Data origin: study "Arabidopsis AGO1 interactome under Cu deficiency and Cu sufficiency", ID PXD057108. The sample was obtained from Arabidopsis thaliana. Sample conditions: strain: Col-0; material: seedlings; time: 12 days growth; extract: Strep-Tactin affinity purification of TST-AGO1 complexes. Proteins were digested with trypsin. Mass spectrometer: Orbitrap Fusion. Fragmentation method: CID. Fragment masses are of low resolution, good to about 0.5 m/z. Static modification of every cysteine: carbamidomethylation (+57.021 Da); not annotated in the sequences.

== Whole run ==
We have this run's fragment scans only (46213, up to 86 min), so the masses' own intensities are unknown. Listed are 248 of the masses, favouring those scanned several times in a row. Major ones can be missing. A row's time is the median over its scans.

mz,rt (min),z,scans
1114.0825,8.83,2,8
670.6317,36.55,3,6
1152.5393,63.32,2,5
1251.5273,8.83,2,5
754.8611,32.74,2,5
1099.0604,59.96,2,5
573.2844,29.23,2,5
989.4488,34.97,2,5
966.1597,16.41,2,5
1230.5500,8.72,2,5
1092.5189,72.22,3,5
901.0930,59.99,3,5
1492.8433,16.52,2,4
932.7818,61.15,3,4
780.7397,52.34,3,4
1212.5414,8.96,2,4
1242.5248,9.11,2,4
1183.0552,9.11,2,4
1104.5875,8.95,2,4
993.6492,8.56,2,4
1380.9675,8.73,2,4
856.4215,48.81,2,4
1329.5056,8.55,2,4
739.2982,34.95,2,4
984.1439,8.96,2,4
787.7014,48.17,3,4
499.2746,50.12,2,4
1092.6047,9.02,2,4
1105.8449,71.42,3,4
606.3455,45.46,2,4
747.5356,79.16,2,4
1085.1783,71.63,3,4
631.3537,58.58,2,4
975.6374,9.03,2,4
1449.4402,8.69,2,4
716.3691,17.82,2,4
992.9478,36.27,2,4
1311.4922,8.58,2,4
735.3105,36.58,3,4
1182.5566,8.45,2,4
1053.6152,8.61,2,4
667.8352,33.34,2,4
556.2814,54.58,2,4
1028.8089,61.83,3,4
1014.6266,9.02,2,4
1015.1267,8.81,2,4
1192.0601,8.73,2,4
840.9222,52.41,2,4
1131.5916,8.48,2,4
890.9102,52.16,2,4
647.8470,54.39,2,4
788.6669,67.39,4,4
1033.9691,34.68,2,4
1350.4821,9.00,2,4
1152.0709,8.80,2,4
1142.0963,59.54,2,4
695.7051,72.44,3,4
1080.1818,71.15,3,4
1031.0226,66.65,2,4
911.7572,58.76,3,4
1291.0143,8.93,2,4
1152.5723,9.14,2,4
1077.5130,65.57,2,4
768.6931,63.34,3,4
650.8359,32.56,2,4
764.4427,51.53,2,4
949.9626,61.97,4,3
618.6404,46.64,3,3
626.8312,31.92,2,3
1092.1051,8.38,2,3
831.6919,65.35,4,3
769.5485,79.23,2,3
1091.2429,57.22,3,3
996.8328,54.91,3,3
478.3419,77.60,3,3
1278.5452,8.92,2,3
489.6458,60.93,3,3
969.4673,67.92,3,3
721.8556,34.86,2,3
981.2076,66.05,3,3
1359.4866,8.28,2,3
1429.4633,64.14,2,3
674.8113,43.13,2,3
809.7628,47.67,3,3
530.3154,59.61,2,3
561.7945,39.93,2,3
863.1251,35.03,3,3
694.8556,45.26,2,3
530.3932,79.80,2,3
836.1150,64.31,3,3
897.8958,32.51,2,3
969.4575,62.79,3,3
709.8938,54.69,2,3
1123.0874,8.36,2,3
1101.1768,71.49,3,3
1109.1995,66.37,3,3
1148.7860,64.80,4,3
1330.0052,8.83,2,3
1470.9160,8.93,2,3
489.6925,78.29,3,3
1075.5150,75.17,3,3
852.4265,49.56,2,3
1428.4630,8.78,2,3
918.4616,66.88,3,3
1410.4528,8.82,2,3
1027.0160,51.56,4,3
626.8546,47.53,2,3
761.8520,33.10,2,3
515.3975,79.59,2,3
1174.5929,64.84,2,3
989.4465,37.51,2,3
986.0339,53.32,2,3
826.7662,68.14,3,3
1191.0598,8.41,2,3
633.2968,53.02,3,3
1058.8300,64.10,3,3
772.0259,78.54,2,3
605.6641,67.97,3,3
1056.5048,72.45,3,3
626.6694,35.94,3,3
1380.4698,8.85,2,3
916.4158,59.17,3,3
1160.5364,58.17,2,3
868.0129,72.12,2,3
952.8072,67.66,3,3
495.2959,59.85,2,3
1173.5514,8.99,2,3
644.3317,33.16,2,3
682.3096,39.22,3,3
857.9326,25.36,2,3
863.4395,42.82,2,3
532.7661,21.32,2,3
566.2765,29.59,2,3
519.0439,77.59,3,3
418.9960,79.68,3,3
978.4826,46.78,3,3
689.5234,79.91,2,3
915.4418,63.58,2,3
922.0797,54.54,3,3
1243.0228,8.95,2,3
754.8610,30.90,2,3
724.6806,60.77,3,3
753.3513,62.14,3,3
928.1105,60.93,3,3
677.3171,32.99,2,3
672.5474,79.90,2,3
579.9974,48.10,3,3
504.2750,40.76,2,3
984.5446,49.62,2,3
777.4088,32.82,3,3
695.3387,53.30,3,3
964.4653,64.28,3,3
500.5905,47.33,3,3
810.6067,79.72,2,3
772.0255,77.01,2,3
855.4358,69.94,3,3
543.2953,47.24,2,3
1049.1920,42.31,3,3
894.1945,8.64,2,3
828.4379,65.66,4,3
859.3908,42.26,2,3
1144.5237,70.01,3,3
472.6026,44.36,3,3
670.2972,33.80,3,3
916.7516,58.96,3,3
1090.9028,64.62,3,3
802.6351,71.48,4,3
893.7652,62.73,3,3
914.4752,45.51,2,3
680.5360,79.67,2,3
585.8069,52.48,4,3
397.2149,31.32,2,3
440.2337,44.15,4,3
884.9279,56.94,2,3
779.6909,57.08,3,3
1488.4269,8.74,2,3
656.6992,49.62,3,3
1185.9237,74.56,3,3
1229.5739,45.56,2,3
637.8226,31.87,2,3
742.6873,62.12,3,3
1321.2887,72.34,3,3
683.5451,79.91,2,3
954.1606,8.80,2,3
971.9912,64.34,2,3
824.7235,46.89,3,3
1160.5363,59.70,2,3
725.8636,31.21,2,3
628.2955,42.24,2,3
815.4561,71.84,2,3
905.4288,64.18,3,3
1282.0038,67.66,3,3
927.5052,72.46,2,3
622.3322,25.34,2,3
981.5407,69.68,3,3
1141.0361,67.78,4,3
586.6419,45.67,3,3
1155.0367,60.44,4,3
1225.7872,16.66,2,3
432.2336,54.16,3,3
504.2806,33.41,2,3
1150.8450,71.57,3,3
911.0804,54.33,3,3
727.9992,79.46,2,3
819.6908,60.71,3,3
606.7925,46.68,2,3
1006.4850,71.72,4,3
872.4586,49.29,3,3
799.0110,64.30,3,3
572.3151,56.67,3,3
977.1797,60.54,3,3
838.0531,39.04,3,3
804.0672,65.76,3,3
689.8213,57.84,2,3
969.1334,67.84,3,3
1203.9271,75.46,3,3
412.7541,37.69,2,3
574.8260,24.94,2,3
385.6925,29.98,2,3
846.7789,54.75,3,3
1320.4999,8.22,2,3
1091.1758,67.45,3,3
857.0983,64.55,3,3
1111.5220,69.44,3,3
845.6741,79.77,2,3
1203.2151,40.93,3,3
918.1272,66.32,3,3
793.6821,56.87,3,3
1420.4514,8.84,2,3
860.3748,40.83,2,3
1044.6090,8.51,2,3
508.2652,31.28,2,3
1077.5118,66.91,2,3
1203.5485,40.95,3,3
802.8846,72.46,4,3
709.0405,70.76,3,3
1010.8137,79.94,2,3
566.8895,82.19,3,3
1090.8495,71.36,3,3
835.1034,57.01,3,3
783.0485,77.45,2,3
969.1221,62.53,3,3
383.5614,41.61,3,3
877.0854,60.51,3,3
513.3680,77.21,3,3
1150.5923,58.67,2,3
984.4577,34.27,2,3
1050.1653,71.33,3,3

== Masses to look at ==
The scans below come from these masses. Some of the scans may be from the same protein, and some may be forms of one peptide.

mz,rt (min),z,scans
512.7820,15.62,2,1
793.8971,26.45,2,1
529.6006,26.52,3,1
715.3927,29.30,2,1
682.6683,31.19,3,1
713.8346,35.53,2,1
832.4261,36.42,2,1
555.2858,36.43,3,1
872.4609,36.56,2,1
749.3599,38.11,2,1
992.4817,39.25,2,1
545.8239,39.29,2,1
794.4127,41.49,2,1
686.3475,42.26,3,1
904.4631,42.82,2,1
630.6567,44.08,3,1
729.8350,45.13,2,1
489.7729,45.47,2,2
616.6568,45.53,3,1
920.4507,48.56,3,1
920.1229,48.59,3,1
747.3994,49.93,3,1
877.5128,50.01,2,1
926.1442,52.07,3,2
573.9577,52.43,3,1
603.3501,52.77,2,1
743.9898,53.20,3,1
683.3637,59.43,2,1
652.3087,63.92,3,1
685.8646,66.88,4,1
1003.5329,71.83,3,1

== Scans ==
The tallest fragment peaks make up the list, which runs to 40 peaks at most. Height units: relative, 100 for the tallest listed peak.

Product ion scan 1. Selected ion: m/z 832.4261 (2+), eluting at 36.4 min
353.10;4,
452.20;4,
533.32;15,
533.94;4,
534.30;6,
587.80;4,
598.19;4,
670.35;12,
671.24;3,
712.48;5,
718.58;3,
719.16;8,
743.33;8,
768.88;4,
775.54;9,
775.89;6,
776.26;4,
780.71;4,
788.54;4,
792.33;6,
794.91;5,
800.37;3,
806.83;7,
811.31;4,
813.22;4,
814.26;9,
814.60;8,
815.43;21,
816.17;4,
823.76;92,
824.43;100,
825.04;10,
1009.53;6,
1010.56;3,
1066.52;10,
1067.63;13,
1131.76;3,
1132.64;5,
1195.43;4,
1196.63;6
Best candidate: QLGAVEGPLEHPSSSR
Est. probability: 90%
Source protein: Plant UBX domain-containing protein 3 (PUX3, Q9SUG6)
Fragment ions:
  533.32 y5
  670.35 y6
  1009.53 y9
  1066.52 y10
  533.94 y10++
  353.10 b4-NH3
  452.20 b5-NH3
  823.76 p-H2O++
  671.24 y6 13C
  1010.56 y9 13C

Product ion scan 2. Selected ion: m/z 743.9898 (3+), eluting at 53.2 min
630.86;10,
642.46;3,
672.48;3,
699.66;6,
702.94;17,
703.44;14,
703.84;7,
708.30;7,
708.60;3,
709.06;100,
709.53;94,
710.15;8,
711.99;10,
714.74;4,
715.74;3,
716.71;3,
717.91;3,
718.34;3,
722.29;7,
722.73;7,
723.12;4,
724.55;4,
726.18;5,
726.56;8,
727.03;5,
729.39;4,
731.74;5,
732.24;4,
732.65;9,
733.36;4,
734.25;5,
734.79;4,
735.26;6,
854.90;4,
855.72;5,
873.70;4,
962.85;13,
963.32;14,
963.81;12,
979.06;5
Best candidate: unknown

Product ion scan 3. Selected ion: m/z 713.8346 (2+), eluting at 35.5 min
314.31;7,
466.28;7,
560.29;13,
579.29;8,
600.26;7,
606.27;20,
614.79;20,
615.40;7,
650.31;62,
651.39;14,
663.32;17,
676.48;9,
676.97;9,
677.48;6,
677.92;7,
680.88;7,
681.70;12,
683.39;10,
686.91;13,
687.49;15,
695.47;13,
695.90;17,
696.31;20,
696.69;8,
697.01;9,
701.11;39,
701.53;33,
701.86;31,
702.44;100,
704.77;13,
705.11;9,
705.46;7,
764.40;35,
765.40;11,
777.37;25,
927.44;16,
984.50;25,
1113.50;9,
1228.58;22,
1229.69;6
Best candidate: VVDEGYNPSYGAR
Est. probability: 90%
Fragment ions:
  466.28 y4
  650.31 y6
  764.40 y7
  927.44 y8
  984.50 y9
  1113.50 y10
  1228.58 y11
  614.79 y11++
  314.31 b3
  663.32 b6
  777.37 b7
  704.77 p-H2O++
  651.39 y6 13C
  765.40 y7 13C
  1229.69 y11 13C

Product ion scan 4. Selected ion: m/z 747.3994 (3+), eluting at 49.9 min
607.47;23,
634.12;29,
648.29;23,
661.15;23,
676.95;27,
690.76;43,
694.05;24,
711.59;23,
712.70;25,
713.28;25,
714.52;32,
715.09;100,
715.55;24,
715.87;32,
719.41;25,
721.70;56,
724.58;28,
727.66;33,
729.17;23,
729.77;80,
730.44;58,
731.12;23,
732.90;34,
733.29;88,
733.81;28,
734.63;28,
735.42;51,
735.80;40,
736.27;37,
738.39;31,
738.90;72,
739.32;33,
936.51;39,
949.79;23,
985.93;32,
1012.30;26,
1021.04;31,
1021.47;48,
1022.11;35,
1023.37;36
Best candidate: AKAVDVSDHTITLQLTGDLDK
Est. probability: 60%
Also possible: something unlisted (40%)
Source protein: Acetolactate synthase small subunit 1, chloroplastic (AHASS1, Q93YZ7), if the peptide is right
Fragment ions:
  648.29 y6
  985.93 y18++
  1021.47 y19++

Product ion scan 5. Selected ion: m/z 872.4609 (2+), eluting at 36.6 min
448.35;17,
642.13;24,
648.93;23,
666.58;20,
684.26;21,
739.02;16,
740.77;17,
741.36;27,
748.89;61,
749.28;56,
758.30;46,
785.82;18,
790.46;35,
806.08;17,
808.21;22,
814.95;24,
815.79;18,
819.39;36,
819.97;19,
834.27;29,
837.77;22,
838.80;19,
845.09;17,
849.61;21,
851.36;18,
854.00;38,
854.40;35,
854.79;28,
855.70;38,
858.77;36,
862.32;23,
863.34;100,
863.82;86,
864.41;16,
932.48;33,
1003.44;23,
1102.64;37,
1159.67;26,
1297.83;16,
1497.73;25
Best candidate: RGYNIQSLAVGHAETK
Est. probability: 99%
Source protein: Acetolactate synthase small subunit 1, chloroplastic (AHASS1, Q93YZ7)
Fragment ions:
  448.35 y4
  642.13 y6
  741.36 y7
  819.39 b7
  932.48 b8
  1003.44 b9
  1102.64 b10
  1159.67 b11
  648.93 b12++
  748.89 b14++
  684.26 y13++ or b13++
  863.34 p-H2O++

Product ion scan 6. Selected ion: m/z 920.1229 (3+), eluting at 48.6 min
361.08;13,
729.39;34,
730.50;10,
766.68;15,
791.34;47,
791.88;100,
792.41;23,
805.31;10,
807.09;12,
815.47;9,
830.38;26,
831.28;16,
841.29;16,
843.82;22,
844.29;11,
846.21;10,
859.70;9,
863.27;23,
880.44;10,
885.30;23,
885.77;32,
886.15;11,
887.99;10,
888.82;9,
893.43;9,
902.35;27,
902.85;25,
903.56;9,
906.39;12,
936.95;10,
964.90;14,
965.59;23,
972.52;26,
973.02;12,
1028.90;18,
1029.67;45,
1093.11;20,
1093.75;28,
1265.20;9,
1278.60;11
Best candidate: TEDDIKLANSVDVGSLRDPQEDSVR
Est. probability: 90%
Source protein: Cytochrome b-c1 complex subunit Rieske-1, mitochondrial (UCR1-1, Q94JS0) (or a close relative)
Fragment ions:
  361.08 y3
  830.38 y7
  936.95 y17++
  1028.90 y19++
  1093.11 y20++
  805.31 y22+++
  843.82 y23+++
  815.47 b7
  964.90 b18++
  729.39 y13++ or b14++
  972.52 y18++ or a9
  831.28 y7 13C

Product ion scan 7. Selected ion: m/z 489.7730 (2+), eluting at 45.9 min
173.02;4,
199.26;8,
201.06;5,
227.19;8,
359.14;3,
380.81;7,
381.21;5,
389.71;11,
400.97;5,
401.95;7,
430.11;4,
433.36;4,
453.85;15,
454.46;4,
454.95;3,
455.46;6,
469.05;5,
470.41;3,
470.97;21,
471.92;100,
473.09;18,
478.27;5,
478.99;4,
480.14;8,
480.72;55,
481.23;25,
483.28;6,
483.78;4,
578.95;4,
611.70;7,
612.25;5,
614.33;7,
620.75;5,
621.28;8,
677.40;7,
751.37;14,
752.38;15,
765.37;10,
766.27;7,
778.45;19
Best candidate: SLTGFNALR
Est. probability: 99%
Source protein: Peroxisomal membrane protein 11B (PEX11B, Q9STY0)
Fragment ions:
  677.40 y6
  778.45 y7
  389.71 y7++
  201.06 b2
  173.02 a2
  478.27 a5
  480.72 p-H2O++

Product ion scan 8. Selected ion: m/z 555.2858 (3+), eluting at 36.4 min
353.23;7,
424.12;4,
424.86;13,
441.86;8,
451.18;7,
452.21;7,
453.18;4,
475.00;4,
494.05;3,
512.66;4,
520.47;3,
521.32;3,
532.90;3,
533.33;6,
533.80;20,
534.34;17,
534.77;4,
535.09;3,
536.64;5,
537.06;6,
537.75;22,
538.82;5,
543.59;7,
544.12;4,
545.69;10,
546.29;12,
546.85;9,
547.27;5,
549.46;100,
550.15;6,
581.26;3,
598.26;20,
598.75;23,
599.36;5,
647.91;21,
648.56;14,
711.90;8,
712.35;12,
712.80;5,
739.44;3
Best candidate: QLGAVEGPLEHPSSSR
Est. probability: 90%
Source protein: Plant UBX domain-containing protein 3 (PUX3, Q9SUG6)
Fragment ions:
  533.33 y5
  533.80 y10++
  598.75 y11++
  647.91 y12++
  712.35 y14++
  549.46 p-H2O+++

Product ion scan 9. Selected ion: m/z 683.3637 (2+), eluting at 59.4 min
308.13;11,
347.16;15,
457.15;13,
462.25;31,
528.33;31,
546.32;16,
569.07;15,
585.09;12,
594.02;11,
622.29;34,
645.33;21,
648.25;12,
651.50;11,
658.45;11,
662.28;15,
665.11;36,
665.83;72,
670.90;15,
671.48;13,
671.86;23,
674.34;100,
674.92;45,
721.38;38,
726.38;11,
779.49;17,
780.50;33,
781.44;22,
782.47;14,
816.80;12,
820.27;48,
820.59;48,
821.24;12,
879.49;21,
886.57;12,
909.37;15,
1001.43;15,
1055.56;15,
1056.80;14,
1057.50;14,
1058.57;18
Best candidate: ALFTIVVCGTER
Est. probability: 90%
Source protein: Acetolactate synthase small subunit 1, chloroplastic (AHASS1, Q93YZ7)
Fragment ions:
  462.25 y4
  622.29 y5
  721.38 y6
  820.27 y7
  546.32 b5
  645.33 b6
  528.33 b5-H2O
  726.38 b7-H2O
  886.57 b8-H2O
  674.34 p-H2O++

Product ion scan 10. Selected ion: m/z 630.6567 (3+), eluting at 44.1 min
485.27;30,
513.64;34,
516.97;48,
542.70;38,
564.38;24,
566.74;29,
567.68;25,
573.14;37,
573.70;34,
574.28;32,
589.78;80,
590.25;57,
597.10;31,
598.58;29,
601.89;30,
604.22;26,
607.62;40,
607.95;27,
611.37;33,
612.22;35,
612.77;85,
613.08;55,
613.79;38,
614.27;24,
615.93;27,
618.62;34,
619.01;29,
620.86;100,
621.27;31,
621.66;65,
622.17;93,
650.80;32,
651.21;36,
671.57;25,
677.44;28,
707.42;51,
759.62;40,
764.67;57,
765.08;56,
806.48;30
Best candidate: KHTISVFVGDESGMINR
Est. probability: 90%
Source protein: Acetolactate synthase small subunit 1, chloroplastic (AHASS1, Q93YZ7)
Fragment ions:
  590.25 y5
  677.44 y6
  806.48 y7
  612.77 y11++
  485.27 b9++
  542.70 b10++
  607.62 b11++
  650.80 b12++

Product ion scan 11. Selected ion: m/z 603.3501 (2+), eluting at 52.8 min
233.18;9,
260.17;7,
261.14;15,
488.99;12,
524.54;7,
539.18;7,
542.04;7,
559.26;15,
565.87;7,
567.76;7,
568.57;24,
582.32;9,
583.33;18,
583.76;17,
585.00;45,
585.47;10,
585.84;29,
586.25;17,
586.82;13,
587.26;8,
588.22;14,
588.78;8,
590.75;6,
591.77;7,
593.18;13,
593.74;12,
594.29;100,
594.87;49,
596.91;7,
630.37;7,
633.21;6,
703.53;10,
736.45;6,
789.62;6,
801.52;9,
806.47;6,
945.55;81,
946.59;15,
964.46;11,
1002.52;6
Best candidate: FLGSNGALSIVK
Est. probability: 90%
Source protein: hypothetical protein (AT9943_LOCUS13772, A0A7G2EY84)
Fragment ions:
  801.52 y8
  945.55 y10
  261.14 b2
  233.18 a2
  559.26 y5 or b6-NH3
  594.29 p-H2O++
  946.59 y10 13C

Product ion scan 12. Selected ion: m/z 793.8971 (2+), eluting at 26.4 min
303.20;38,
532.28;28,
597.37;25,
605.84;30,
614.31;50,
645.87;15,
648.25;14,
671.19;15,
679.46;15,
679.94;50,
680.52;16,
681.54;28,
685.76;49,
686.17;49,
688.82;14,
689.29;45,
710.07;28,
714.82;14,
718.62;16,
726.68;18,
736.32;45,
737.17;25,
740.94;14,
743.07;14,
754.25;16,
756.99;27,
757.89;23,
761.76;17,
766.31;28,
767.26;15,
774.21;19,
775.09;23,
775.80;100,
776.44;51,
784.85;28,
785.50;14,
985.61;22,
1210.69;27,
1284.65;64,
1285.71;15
Best candidate: SECPKELEPVDKR
Est. probability: 99%
Source protein: Plant UBX domain-containing protein 3 (PUX3, Q9SUG6)
Fragment ions:
  303.20 y2
  614.31 y5
  985.61 y8
  1210.69 y10
  605.84 y10++
  685.76 y11++
  1284.65 b11
  784.85 p-H2O++
  1285.71 b11 13C

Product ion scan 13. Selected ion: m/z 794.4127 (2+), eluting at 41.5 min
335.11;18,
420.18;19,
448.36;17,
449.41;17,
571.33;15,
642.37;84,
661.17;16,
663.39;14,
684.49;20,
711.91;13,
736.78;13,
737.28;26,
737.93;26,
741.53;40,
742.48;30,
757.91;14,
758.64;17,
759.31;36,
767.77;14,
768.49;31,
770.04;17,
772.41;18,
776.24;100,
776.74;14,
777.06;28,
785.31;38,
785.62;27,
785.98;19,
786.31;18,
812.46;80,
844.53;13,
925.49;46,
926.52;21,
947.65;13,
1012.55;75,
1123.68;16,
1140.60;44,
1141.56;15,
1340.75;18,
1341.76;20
Compared with scan 5, this peptide measures about 156.10 Da lighter. Shared peaks include scan 5's y6 and y7. Shifted by that mass: that scan's b7 to 663.39 (b6 here).
Best candidate: GYNIQSLAVGHAETK
Est. probability: 99%
Source protein: Acetolactate synthase small subunit 1, chloroplastic (AHASS1, Q93YZ7)
Fragment ions:
  642.37 y6
  741.53 y7
  812.46 y8
  925.49 y9
  1012.55 y10
  1140.60 y11
  684.49 y13++
  335.11 b3
  663.39 b6
  1340.75 b13
  420.18 a4
  448.36 y4 or b4
  1123.68 y11-NH3 or b11-NH3
  785.31 p-H2O++
  926.52 y9 13C
  1141.56 y11 13C

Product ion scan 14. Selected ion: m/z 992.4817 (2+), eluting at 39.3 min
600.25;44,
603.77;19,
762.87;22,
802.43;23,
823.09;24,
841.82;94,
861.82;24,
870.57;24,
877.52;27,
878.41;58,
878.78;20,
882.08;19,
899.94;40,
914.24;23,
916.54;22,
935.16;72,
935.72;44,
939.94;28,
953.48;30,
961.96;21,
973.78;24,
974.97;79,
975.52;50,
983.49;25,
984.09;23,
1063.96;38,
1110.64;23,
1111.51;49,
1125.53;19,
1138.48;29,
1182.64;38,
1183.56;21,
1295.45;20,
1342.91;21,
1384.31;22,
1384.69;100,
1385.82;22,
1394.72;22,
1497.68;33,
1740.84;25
Best candidate: SVDGKISDASFSEASSATPK
Est. probability: 90%
Source protein: Acetolactate synthase small subunit 1, chloroplastic (AHASS1, Q93YZ7)
Fragment ions:
  877.52 y9
  1111.51 y11
  1182.64 y12
  1384.69 y14
  1497.68 y15
  841.82 y17++
  600.25 b6
  802.43 b8
  1394.72 b14
  1740.84 b18
  983.49 p-H2O++
  1183.56 y12 13C
  1385.82 y14 13C

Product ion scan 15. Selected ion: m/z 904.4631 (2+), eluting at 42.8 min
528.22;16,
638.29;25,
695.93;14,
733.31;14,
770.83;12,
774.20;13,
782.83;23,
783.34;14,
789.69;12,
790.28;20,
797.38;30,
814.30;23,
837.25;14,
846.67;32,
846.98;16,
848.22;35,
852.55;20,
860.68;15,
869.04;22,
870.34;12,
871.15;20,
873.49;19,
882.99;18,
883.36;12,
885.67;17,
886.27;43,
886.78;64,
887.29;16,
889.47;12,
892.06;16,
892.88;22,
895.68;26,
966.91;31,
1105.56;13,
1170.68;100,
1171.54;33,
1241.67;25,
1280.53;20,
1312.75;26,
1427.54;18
Best candidate: TISGHAAPVMSIDFHPK
Est. probability: 90%
Source protein: Transcriptional corepressor LEUNIG_HOMOLOG (LUH, O48847)
Fragment ions:
  528.22 y4
  1170.68 y10
  1241.67 y11
  1312.75 y12
  797.38 y15++
  638.29 b7
  1280.53 b13
  1427.54 b14
  895.68 p-H2O++
  1171.54 y10 13C

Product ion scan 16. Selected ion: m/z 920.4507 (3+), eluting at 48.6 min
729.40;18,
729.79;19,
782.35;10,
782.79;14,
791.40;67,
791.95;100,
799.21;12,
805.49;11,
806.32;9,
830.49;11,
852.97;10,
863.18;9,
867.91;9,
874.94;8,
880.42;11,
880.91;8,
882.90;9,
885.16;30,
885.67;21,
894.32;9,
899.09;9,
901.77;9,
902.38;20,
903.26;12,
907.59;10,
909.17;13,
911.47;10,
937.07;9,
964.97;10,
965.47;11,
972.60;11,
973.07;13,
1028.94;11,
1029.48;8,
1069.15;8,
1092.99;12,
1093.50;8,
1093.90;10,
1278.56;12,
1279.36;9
Best candidate: TEDDIKLAN(deam)SVDVGSLRDPQEDSVR
Est. probability: 35%
Also possible: TEDDIKLANSVDVGSLRDPQ(deam)EDSVR (20%); something unlisted (45%)
Same sequence; the site is what is uncertain.
Source protein: Cytochrome b-c1 complex subunit Rieske-1, mitochondrial (UCR1-1, Q94JS0) (or a close relative), if the peptide is right
Fragment ions for the first candidate:
  830.49 y7
  973.07 y18++
  1029.48 y19++
  1093.50 y20++
  965.47 b18++
  880.91 y24-H2O+++
  729.40 y13++ or y20+++

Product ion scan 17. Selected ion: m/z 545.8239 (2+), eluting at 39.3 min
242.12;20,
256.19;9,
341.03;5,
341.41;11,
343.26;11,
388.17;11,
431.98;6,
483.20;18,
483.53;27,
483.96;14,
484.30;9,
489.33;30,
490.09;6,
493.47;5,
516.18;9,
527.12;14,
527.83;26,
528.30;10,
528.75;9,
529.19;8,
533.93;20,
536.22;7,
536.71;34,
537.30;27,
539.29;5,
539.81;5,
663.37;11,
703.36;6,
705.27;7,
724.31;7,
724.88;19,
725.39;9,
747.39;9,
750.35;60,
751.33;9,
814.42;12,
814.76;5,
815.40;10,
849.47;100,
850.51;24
Best candidate: LKVSFQGVGR
Est. probability: 99%
Source protein: Plant UBX domain-containing protein 3 (PUX3, Q9SUG6)
Fragment ions:
  388.17 y4
  516.18 y5
  663.37 y6
  750.35 y7
  849.47 y8
  489.33 y9++
  242.12 b2
  703.36 b6
  536.71 p-H2O++
  751.33 y7 13C
  850.51 y8 13C

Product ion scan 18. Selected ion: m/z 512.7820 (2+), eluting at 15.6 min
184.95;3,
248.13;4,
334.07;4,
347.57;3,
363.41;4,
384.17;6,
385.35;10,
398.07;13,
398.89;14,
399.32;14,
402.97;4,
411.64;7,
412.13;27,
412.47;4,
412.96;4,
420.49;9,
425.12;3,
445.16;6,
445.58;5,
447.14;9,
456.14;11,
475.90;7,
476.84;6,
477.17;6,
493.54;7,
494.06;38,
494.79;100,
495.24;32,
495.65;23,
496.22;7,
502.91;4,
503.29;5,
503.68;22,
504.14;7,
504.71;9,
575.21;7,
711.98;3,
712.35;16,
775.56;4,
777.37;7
Best candidate: LAQHQAQTK
Est. probability: 99%
Source protein: hypothetical protein (AT9943_LOCUS19349, A0A7G2F8C9)
Fragment ions:
  248.13 y2
  447.14 y4
  575.21 y5
  712.35 y6
  456.14 y8++
  184.95 b2
  777.37 b7
  503.68 p-H2O++

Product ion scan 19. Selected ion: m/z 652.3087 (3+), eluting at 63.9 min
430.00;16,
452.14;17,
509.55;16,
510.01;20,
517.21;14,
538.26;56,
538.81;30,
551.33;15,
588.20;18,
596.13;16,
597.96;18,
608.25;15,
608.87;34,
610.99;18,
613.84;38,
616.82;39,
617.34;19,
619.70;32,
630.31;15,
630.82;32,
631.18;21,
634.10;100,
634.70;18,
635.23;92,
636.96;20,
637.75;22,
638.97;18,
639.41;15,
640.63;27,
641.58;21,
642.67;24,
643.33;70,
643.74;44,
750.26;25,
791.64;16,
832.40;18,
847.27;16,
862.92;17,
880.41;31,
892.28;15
Best candidate: ETSAGGDVYPVEPFFDPK
Est. probability: 60%
Also possible: something unlisted (40%)
Source protein: Acetolactate synthase small subunit 1, chloroplastic (AHASS1, Q93YZ7), if the peptide is right
Fragment ions:
  750.26 y6
  538.26 y9++
  619.70 y10++
  862.92 y16++
  880.41 b9

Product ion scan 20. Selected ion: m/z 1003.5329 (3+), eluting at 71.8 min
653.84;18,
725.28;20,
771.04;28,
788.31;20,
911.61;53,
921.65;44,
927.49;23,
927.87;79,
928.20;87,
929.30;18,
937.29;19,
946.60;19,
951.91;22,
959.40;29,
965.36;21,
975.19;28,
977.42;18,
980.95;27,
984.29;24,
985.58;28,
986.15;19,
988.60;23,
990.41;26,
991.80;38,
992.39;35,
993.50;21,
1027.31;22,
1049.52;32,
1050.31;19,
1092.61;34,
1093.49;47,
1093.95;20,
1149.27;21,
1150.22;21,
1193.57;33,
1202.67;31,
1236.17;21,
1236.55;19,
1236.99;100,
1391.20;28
Best candidate: LNPLVSSLSLYDIANTPGVAADVGHINTR at M+1
Est. probability: 45%
Also possible: LN(deam)PLVSSLSLYDIANTPGVAADVGHINTR (10%); LNPLVSSLSLYDIAN(deam)TPGVAADVGHINTR (5%); something unlisted (40%)
Source protein: Malate dehydrogenase 1, mitochondrial (At1g53240, Q9ZP06) (or a close relative), if the peptide is right
Fragment ions for the first candidate:
  653.84 y13++
  992.39 y19++
  1092.61 y21++
  1149.27 y22++
  1236.17 y24++
  1391.20 y27++
  927.87 y27+++
  911.61 y8 or b9
  1049.52 y20++ or b21++

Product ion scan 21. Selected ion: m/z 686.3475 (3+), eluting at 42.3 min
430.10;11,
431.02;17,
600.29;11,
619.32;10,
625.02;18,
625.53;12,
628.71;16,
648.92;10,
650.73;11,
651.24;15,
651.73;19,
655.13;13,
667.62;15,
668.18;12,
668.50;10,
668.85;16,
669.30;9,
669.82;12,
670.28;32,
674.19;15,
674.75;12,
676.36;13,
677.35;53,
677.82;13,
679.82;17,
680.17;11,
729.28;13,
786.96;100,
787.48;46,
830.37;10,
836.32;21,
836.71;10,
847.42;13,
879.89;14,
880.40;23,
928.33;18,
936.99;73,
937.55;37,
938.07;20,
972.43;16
Best candidate: LANSVDVGSLRDPQEDSVR
Est. probability: 99%
Source protein: Cytochrome b-c1 complex subunit Rieske-1, mitochondrial (UCR1-1, Q94JS0) (or a close relative)
Fragment ions:
  830.37 y7
  651.24 y11++
  679.82 y12++
  729.28 y13++
  786.96 y14++
  836.32 y15++
  880.40 y16++
  936.99 y17++
  972.43 y18++
  648.92 y18+++
  600.29 b6

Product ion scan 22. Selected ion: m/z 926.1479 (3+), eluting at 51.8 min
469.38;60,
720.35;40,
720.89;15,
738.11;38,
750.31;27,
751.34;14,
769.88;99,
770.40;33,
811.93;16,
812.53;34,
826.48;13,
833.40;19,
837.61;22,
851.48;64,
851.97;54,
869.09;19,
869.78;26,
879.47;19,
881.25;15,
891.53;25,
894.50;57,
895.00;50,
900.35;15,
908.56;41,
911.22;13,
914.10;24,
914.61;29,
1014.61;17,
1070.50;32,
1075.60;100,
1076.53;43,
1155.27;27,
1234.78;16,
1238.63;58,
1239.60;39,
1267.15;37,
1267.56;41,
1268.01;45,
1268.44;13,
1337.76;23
Best candidate: KGAIVPQKETSAGGDVYPVEPFFDPK
Est. probability: 90%
Source protein: Acetolactate synthase small subunit 1, chloroplastic (AHASS1, Q93YZ7)
Fragment ions:
  750.31 y6
  879.47 y7
  1075.60 y9
  1238.63 y10
  1337.76 y11
  738.11 y20+++
  469.38 b5
  720.35 b15++
  769.88 b16++
  851.48 b17++
  900.35 b18++
  1267.15 b24++
  751.34 y6 13C
  1076.53 y9 13C
  1239.60 y10 13C

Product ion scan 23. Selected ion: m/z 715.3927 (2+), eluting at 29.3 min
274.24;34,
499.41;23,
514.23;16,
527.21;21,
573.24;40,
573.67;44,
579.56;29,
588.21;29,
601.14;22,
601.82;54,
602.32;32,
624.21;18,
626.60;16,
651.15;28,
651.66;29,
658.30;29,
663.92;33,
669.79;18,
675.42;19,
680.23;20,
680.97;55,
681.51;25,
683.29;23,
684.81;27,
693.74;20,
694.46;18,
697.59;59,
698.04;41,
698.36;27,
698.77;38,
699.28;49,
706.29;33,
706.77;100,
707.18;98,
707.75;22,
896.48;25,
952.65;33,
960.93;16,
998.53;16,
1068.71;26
Best candidate: RIEQLANATANTK
Est. probability: 90%
Source protein: hypothetical protein (AT9943_LOCUS19349, A0A7G2F8C9)
Fragment ions:
  527.21 b4
  896.48 b8
  1068.71 b10
  588.21 y6-NH3
  694.46 b6-NH3
  499.41 a4 or b9++
  706.77 p-H2O++

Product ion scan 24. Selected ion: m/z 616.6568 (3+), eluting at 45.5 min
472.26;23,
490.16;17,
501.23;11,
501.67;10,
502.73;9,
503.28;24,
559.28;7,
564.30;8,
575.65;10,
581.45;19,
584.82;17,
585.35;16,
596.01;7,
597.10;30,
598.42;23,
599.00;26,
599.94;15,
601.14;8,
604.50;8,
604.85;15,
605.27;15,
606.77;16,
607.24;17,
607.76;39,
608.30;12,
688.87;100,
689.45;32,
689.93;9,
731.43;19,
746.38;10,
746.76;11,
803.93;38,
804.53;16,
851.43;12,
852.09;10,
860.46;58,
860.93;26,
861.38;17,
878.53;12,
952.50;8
Best candidate: KLDDPENASFLDSIRK
Est. probability: 99%
Source protein: Plant UBX domain-containing protein 3 (PUX3, Q9SUG6)
Fragment ions:
  503.28 y4
  731.43 y6
  878.53 y7
  688.87 y12++
  746.76 y13++
  803.93 y14++
  860.46 y15++
  472.26 b4
  559.28 b10++
  952.50 b9-H2O
  851.43 b15++ or y15-H2O++

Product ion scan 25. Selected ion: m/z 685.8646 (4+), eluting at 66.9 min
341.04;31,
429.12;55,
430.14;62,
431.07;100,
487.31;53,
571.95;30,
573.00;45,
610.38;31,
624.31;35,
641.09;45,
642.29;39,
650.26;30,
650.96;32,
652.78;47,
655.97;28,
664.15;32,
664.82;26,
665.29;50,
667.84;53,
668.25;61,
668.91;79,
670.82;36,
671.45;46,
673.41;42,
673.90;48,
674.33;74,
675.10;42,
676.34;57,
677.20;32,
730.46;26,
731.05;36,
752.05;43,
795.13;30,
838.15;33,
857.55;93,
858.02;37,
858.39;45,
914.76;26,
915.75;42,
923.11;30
Best candidate: not identified

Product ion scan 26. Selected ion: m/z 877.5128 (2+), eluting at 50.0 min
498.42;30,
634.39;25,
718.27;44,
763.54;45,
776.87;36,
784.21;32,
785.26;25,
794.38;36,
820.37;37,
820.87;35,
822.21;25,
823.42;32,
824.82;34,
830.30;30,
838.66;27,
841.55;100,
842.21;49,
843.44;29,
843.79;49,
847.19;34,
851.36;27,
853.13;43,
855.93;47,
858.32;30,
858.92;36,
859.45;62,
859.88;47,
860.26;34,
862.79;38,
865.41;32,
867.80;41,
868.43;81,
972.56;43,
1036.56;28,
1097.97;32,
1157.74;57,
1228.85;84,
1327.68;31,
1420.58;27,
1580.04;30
Best candidate: AIELVAGKESAIAQVVR
Est. probability: 99%
Source protein: Protein DUF642 L-GALACTONO-1,4-LACTONE-RESPONSIVE GENE 2 (DGR2, Q94F20)
Fragment ions:
  843.79 y8
  972.56 y9
  1157.74 y11
  1228.85 y12
  1327.68 y13
  842.21 y16++
  1580.04 b16
  498.42 a5
  868.43 p-H2O++

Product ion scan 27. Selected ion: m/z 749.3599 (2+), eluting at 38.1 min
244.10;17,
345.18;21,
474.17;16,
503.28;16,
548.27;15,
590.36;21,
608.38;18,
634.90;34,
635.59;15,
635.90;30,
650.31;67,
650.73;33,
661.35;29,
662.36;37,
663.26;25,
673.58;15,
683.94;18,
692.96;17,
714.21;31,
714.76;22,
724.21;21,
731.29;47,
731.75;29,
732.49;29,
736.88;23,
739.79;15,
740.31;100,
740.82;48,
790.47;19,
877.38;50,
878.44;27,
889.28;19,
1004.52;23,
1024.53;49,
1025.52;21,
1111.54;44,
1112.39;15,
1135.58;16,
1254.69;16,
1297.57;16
Against scan 14, this peptide measures about 486.24 Da lighter. Recurring here: scan 14's y9 and y11. Moved by the same mass: that scan's b18 to 1254.69 (b13 here).
Best candidate: ISDASFSEASSATPK
Est. probability: 99%
Source protein: Acetolactate synthase small subunit 1, chloroplastic (AHASS1, Q93YZ7)
Fragment ions:
  244.10 y2
  345.18 y3
  503.28 y5
  590.36 y6
  661.35 y7
  790.47 y8
  877.38 y9
  1024.53 y10
  1111.54 y11
  1297.57 y13
  692.96 y14++
  474.17 b5
  1254.69 b13
  683.94 y14-H2O++
  1135.58 b12-H2O
  740.31 p-H2O++
  878.44 y9 13C
  1025.52 y10 13C
  1112.39 y11 13C

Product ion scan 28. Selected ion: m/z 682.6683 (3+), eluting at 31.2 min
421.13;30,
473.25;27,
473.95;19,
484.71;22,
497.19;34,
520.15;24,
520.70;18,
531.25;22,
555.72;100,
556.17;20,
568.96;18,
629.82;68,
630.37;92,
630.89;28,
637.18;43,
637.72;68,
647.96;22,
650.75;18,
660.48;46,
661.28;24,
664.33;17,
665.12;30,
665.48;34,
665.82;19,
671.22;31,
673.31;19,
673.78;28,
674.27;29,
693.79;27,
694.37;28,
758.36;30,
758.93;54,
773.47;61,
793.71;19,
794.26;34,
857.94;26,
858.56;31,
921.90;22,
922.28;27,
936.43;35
Best candidate: TNEKHSEAAAAYIEAQQGK
Est. probability: 99%
Source protein: Transcriptional corepressor LEUNIG_HOMOLOG (LUH, O48847)
Fragment ions:
  531.25 y5
  660.48 y6
  773.47 y7
  936.43 y8
  473.25 b4
  484.71 b9++
  520.15 b10++
  555.72 b11++
  637.72 b12++
  693.79 b13++
  758.36 b14++
  794.26 b15++
  857.94 b16++
  922.28 b17++

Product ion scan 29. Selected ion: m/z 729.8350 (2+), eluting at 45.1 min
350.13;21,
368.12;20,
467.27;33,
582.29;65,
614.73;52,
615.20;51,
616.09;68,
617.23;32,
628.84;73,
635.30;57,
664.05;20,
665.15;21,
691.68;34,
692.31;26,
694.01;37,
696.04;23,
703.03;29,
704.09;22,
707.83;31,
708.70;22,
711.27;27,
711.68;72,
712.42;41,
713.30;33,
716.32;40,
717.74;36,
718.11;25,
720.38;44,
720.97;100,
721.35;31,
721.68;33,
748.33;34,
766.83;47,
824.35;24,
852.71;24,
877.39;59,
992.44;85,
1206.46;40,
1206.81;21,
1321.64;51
Best candidate: HDDVDEIFNQAR
Est. probability: 99%
Source protein: Plant UBX domain-containing protein 3 (PUX3, Q9SUG6)
Fragment ions:
  635.30 y5
  748.33 y6
  877.39 y7
  992.44 y8
  1206.46 y10
  1321.64 y11
  368.12 b3
  467.27 b4
  582.29 b5
  711.27 b6
  824.35 b7
  350.13 b3-H2O
  720.97 p-H2O++

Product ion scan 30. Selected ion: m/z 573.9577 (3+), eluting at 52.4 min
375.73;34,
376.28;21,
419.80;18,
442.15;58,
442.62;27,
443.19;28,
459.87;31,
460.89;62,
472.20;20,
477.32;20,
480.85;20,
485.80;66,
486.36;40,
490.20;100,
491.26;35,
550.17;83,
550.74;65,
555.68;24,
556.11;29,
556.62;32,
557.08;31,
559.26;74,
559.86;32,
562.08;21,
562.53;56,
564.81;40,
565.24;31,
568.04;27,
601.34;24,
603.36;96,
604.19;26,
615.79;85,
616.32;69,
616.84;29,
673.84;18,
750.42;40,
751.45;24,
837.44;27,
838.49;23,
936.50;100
Relative to scan 24, the neutral mass is about 128.10 Da lighter. The peaks in common include that scan's b4 and b10++. Moved by the same mass: scan 24's y6 to 603.36 (y5 here), y7 to 750.42 (y6 here).
Best candidate: KLDDPENASFLDSIR
Est. probability: 90%
Source protein: Plant UBX domain-containing protein 3 (PUX3, Q9SUG6)
Fragment ions:
  490.20 y4
  603.36 y5
  750.42 y6
  837.44 y7
  472.20 b4
  442.15 b8++
  485.80 b9++
  559.26 b10++
  615.79 b11++
  491.26 y4 13C
  604.19 y5 13C
  751.45 y6 13C

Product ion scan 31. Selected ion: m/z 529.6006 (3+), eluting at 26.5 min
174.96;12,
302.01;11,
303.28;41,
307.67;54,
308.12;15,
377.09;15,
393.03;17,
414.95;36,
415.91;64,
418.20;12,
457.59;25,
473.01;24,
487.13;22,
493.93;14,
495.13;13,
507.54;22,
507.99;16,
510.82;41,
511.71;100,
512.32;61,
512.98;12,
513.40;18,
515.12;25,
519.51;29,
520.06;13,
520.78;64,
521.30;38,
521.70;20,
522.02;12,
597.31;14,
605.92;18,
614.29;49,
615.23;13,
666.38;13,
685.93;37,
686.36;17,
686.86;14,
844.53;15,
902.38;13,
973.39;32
Same neutral mass as scan 12, in a different charge state and at about the same time. The peaks in common include scan 12's y2, y5, y10++ and y11++.
Best candidate: SECPKELEPVDKR
Est. probability: 99%
Source protein: Plant UBX domain-containing protein 3 (PUX3, Q9SUG6)
Fragment ions:
  174.96 y1
  303.28 y2
  418.20 y3
  614.29 y5
  307.67 y5++
  605.92 y10++
  685.93 y11++
  377.09 b3
  302.01 b5++
  844.53 b7
  973.39 b8
  487.13 b8++
  615.23 y5 13C

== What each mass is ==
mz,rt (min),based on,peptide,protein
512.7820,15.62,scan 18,LAQHQAQTK,hypothetical protein (A0A7G2F8C9)
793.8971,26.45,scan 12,SECPKELEPVDKR,PUX3
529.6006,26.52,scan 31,SECPKELEPVDKR,PUX3
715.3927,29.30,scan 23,RIEQLANATANTK,hypothetical protein (A0A7G2F8C9)
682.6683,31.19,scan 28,TNEKHSEAAAAYIEAQQGK,LUH
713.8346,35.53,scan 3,VVDEGYNPSYGAR,-
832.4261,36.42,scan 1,QLGAVEGPLEHPSSSR,PUX3
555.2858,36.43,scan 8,QLGAVEGPLEHPSSSR,PUX3
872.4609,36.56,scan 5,RGYNIQSLAVGHAETK,AHASS1
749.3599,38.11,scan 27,ISDASFSEASSATPK,AHASS1
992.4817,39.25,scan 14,SVDGKISDASFSEASSATPK,AHASS1
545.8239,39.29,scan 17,LKVSFQGVGR,PUX3
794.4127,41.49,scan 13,GYNIQSLAVGHAETK,AHASS1
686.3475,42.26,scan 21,LANSVDVGSLRDPQEDSVR,UCR1-1 (or a close relative)
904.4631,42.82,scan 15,TISGHAAPVMSIDFHPK,LUH
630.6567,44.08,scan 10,KHTISVFVGDESGMINR,AHASS1
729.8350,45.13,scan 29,HDDVDEIFNQAR,PUX3
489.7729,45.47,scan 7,SLTGFNALR,PEX11B
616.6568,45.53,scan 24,KLDDPENASFLDSIRK,PUX3
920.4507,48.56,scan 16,TEDDIKLAN(deam)SVDVGSLRDPQEDSVR (only a guess),"UCR1-1 (or a close relative), if the peptide is right"
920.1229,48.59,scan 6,TEDDIKLANSVDVGSLRDPQEDSVR,UCR1-1 (or a close relative)
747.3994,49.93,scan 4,AKAVDVSDHTITLQLTGDLDK (uncertain),"AHASS1, if the peptide is right"
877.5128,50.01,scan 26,AIELVAGKESAIAQVVR,DGR2
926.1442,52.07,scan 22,KGAIVPQKETSAGGDVYPVEPFFDPK,AHASS1
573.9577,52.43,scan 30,KLDDPENASFLDSIR,PUX3
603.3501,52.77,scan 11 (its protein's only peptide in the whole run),FLGSNGALSIVK,hypothetical protein (A0A7G2EY84) (rests on one peptide)
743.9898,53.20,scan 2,not assigned,-
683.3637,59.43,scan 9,ALFTIVVCGTER,AHASS1
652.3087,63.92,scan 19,ETSAGGDVYPVEPFFDPK (uncertain),"AHASS1, if the peptide is right"
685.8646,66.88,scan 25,not assigned,-
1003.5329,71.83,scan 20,LNPLVSSLSLYDIANTPGVAADVGHINTR at M+1 (only a guess),"At1g53240 (or a close relative), if the peptide is right"

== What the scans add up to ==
- Scans 1, 8, 12, 17, 24, 29, 30 and 31: 6 peptides of Plant UBX domain-containing protein 3 (PUX3, Q9SUG6). These scans cover residues 63-90, 134-162 and 182-191 of its 302 residues.
- Scans 5, 9, 10, 13, 14, 22 and 27: 7 peptides of Acetolactate synthase small subunit 1, chloroplastic (AHASS1, Q93YZ7). These scans cover residues 62-81, 86-102, 126-137, 272-297 and 343-358 of its 491 residues. Scans 4 and 19 may belong here too.
- Scans 6 and 21: 2 peptides of Cytochrome b-c1 complex subunit Rieske-1, mitochondrial (UCR1-1, Q94JS0). These scans cover residues 178-202 of its 272 residues. Each could also come from a close relative. Scan 16 may belong here too.
- Scans 15 and 28: 2 peptides of Transcriptional corepressor LEUNIG_HOMOLOG (LUH, O48847). These scans cover residues 67-85 and 590-606 of its 787 residues.
- Scans 18 and 23: 2 peptides of hypothetical protein (AT9943_LOCUS19349, A0A7G2F8C9). These scans cover residues 162-170 and 388-400 of its 652 residues.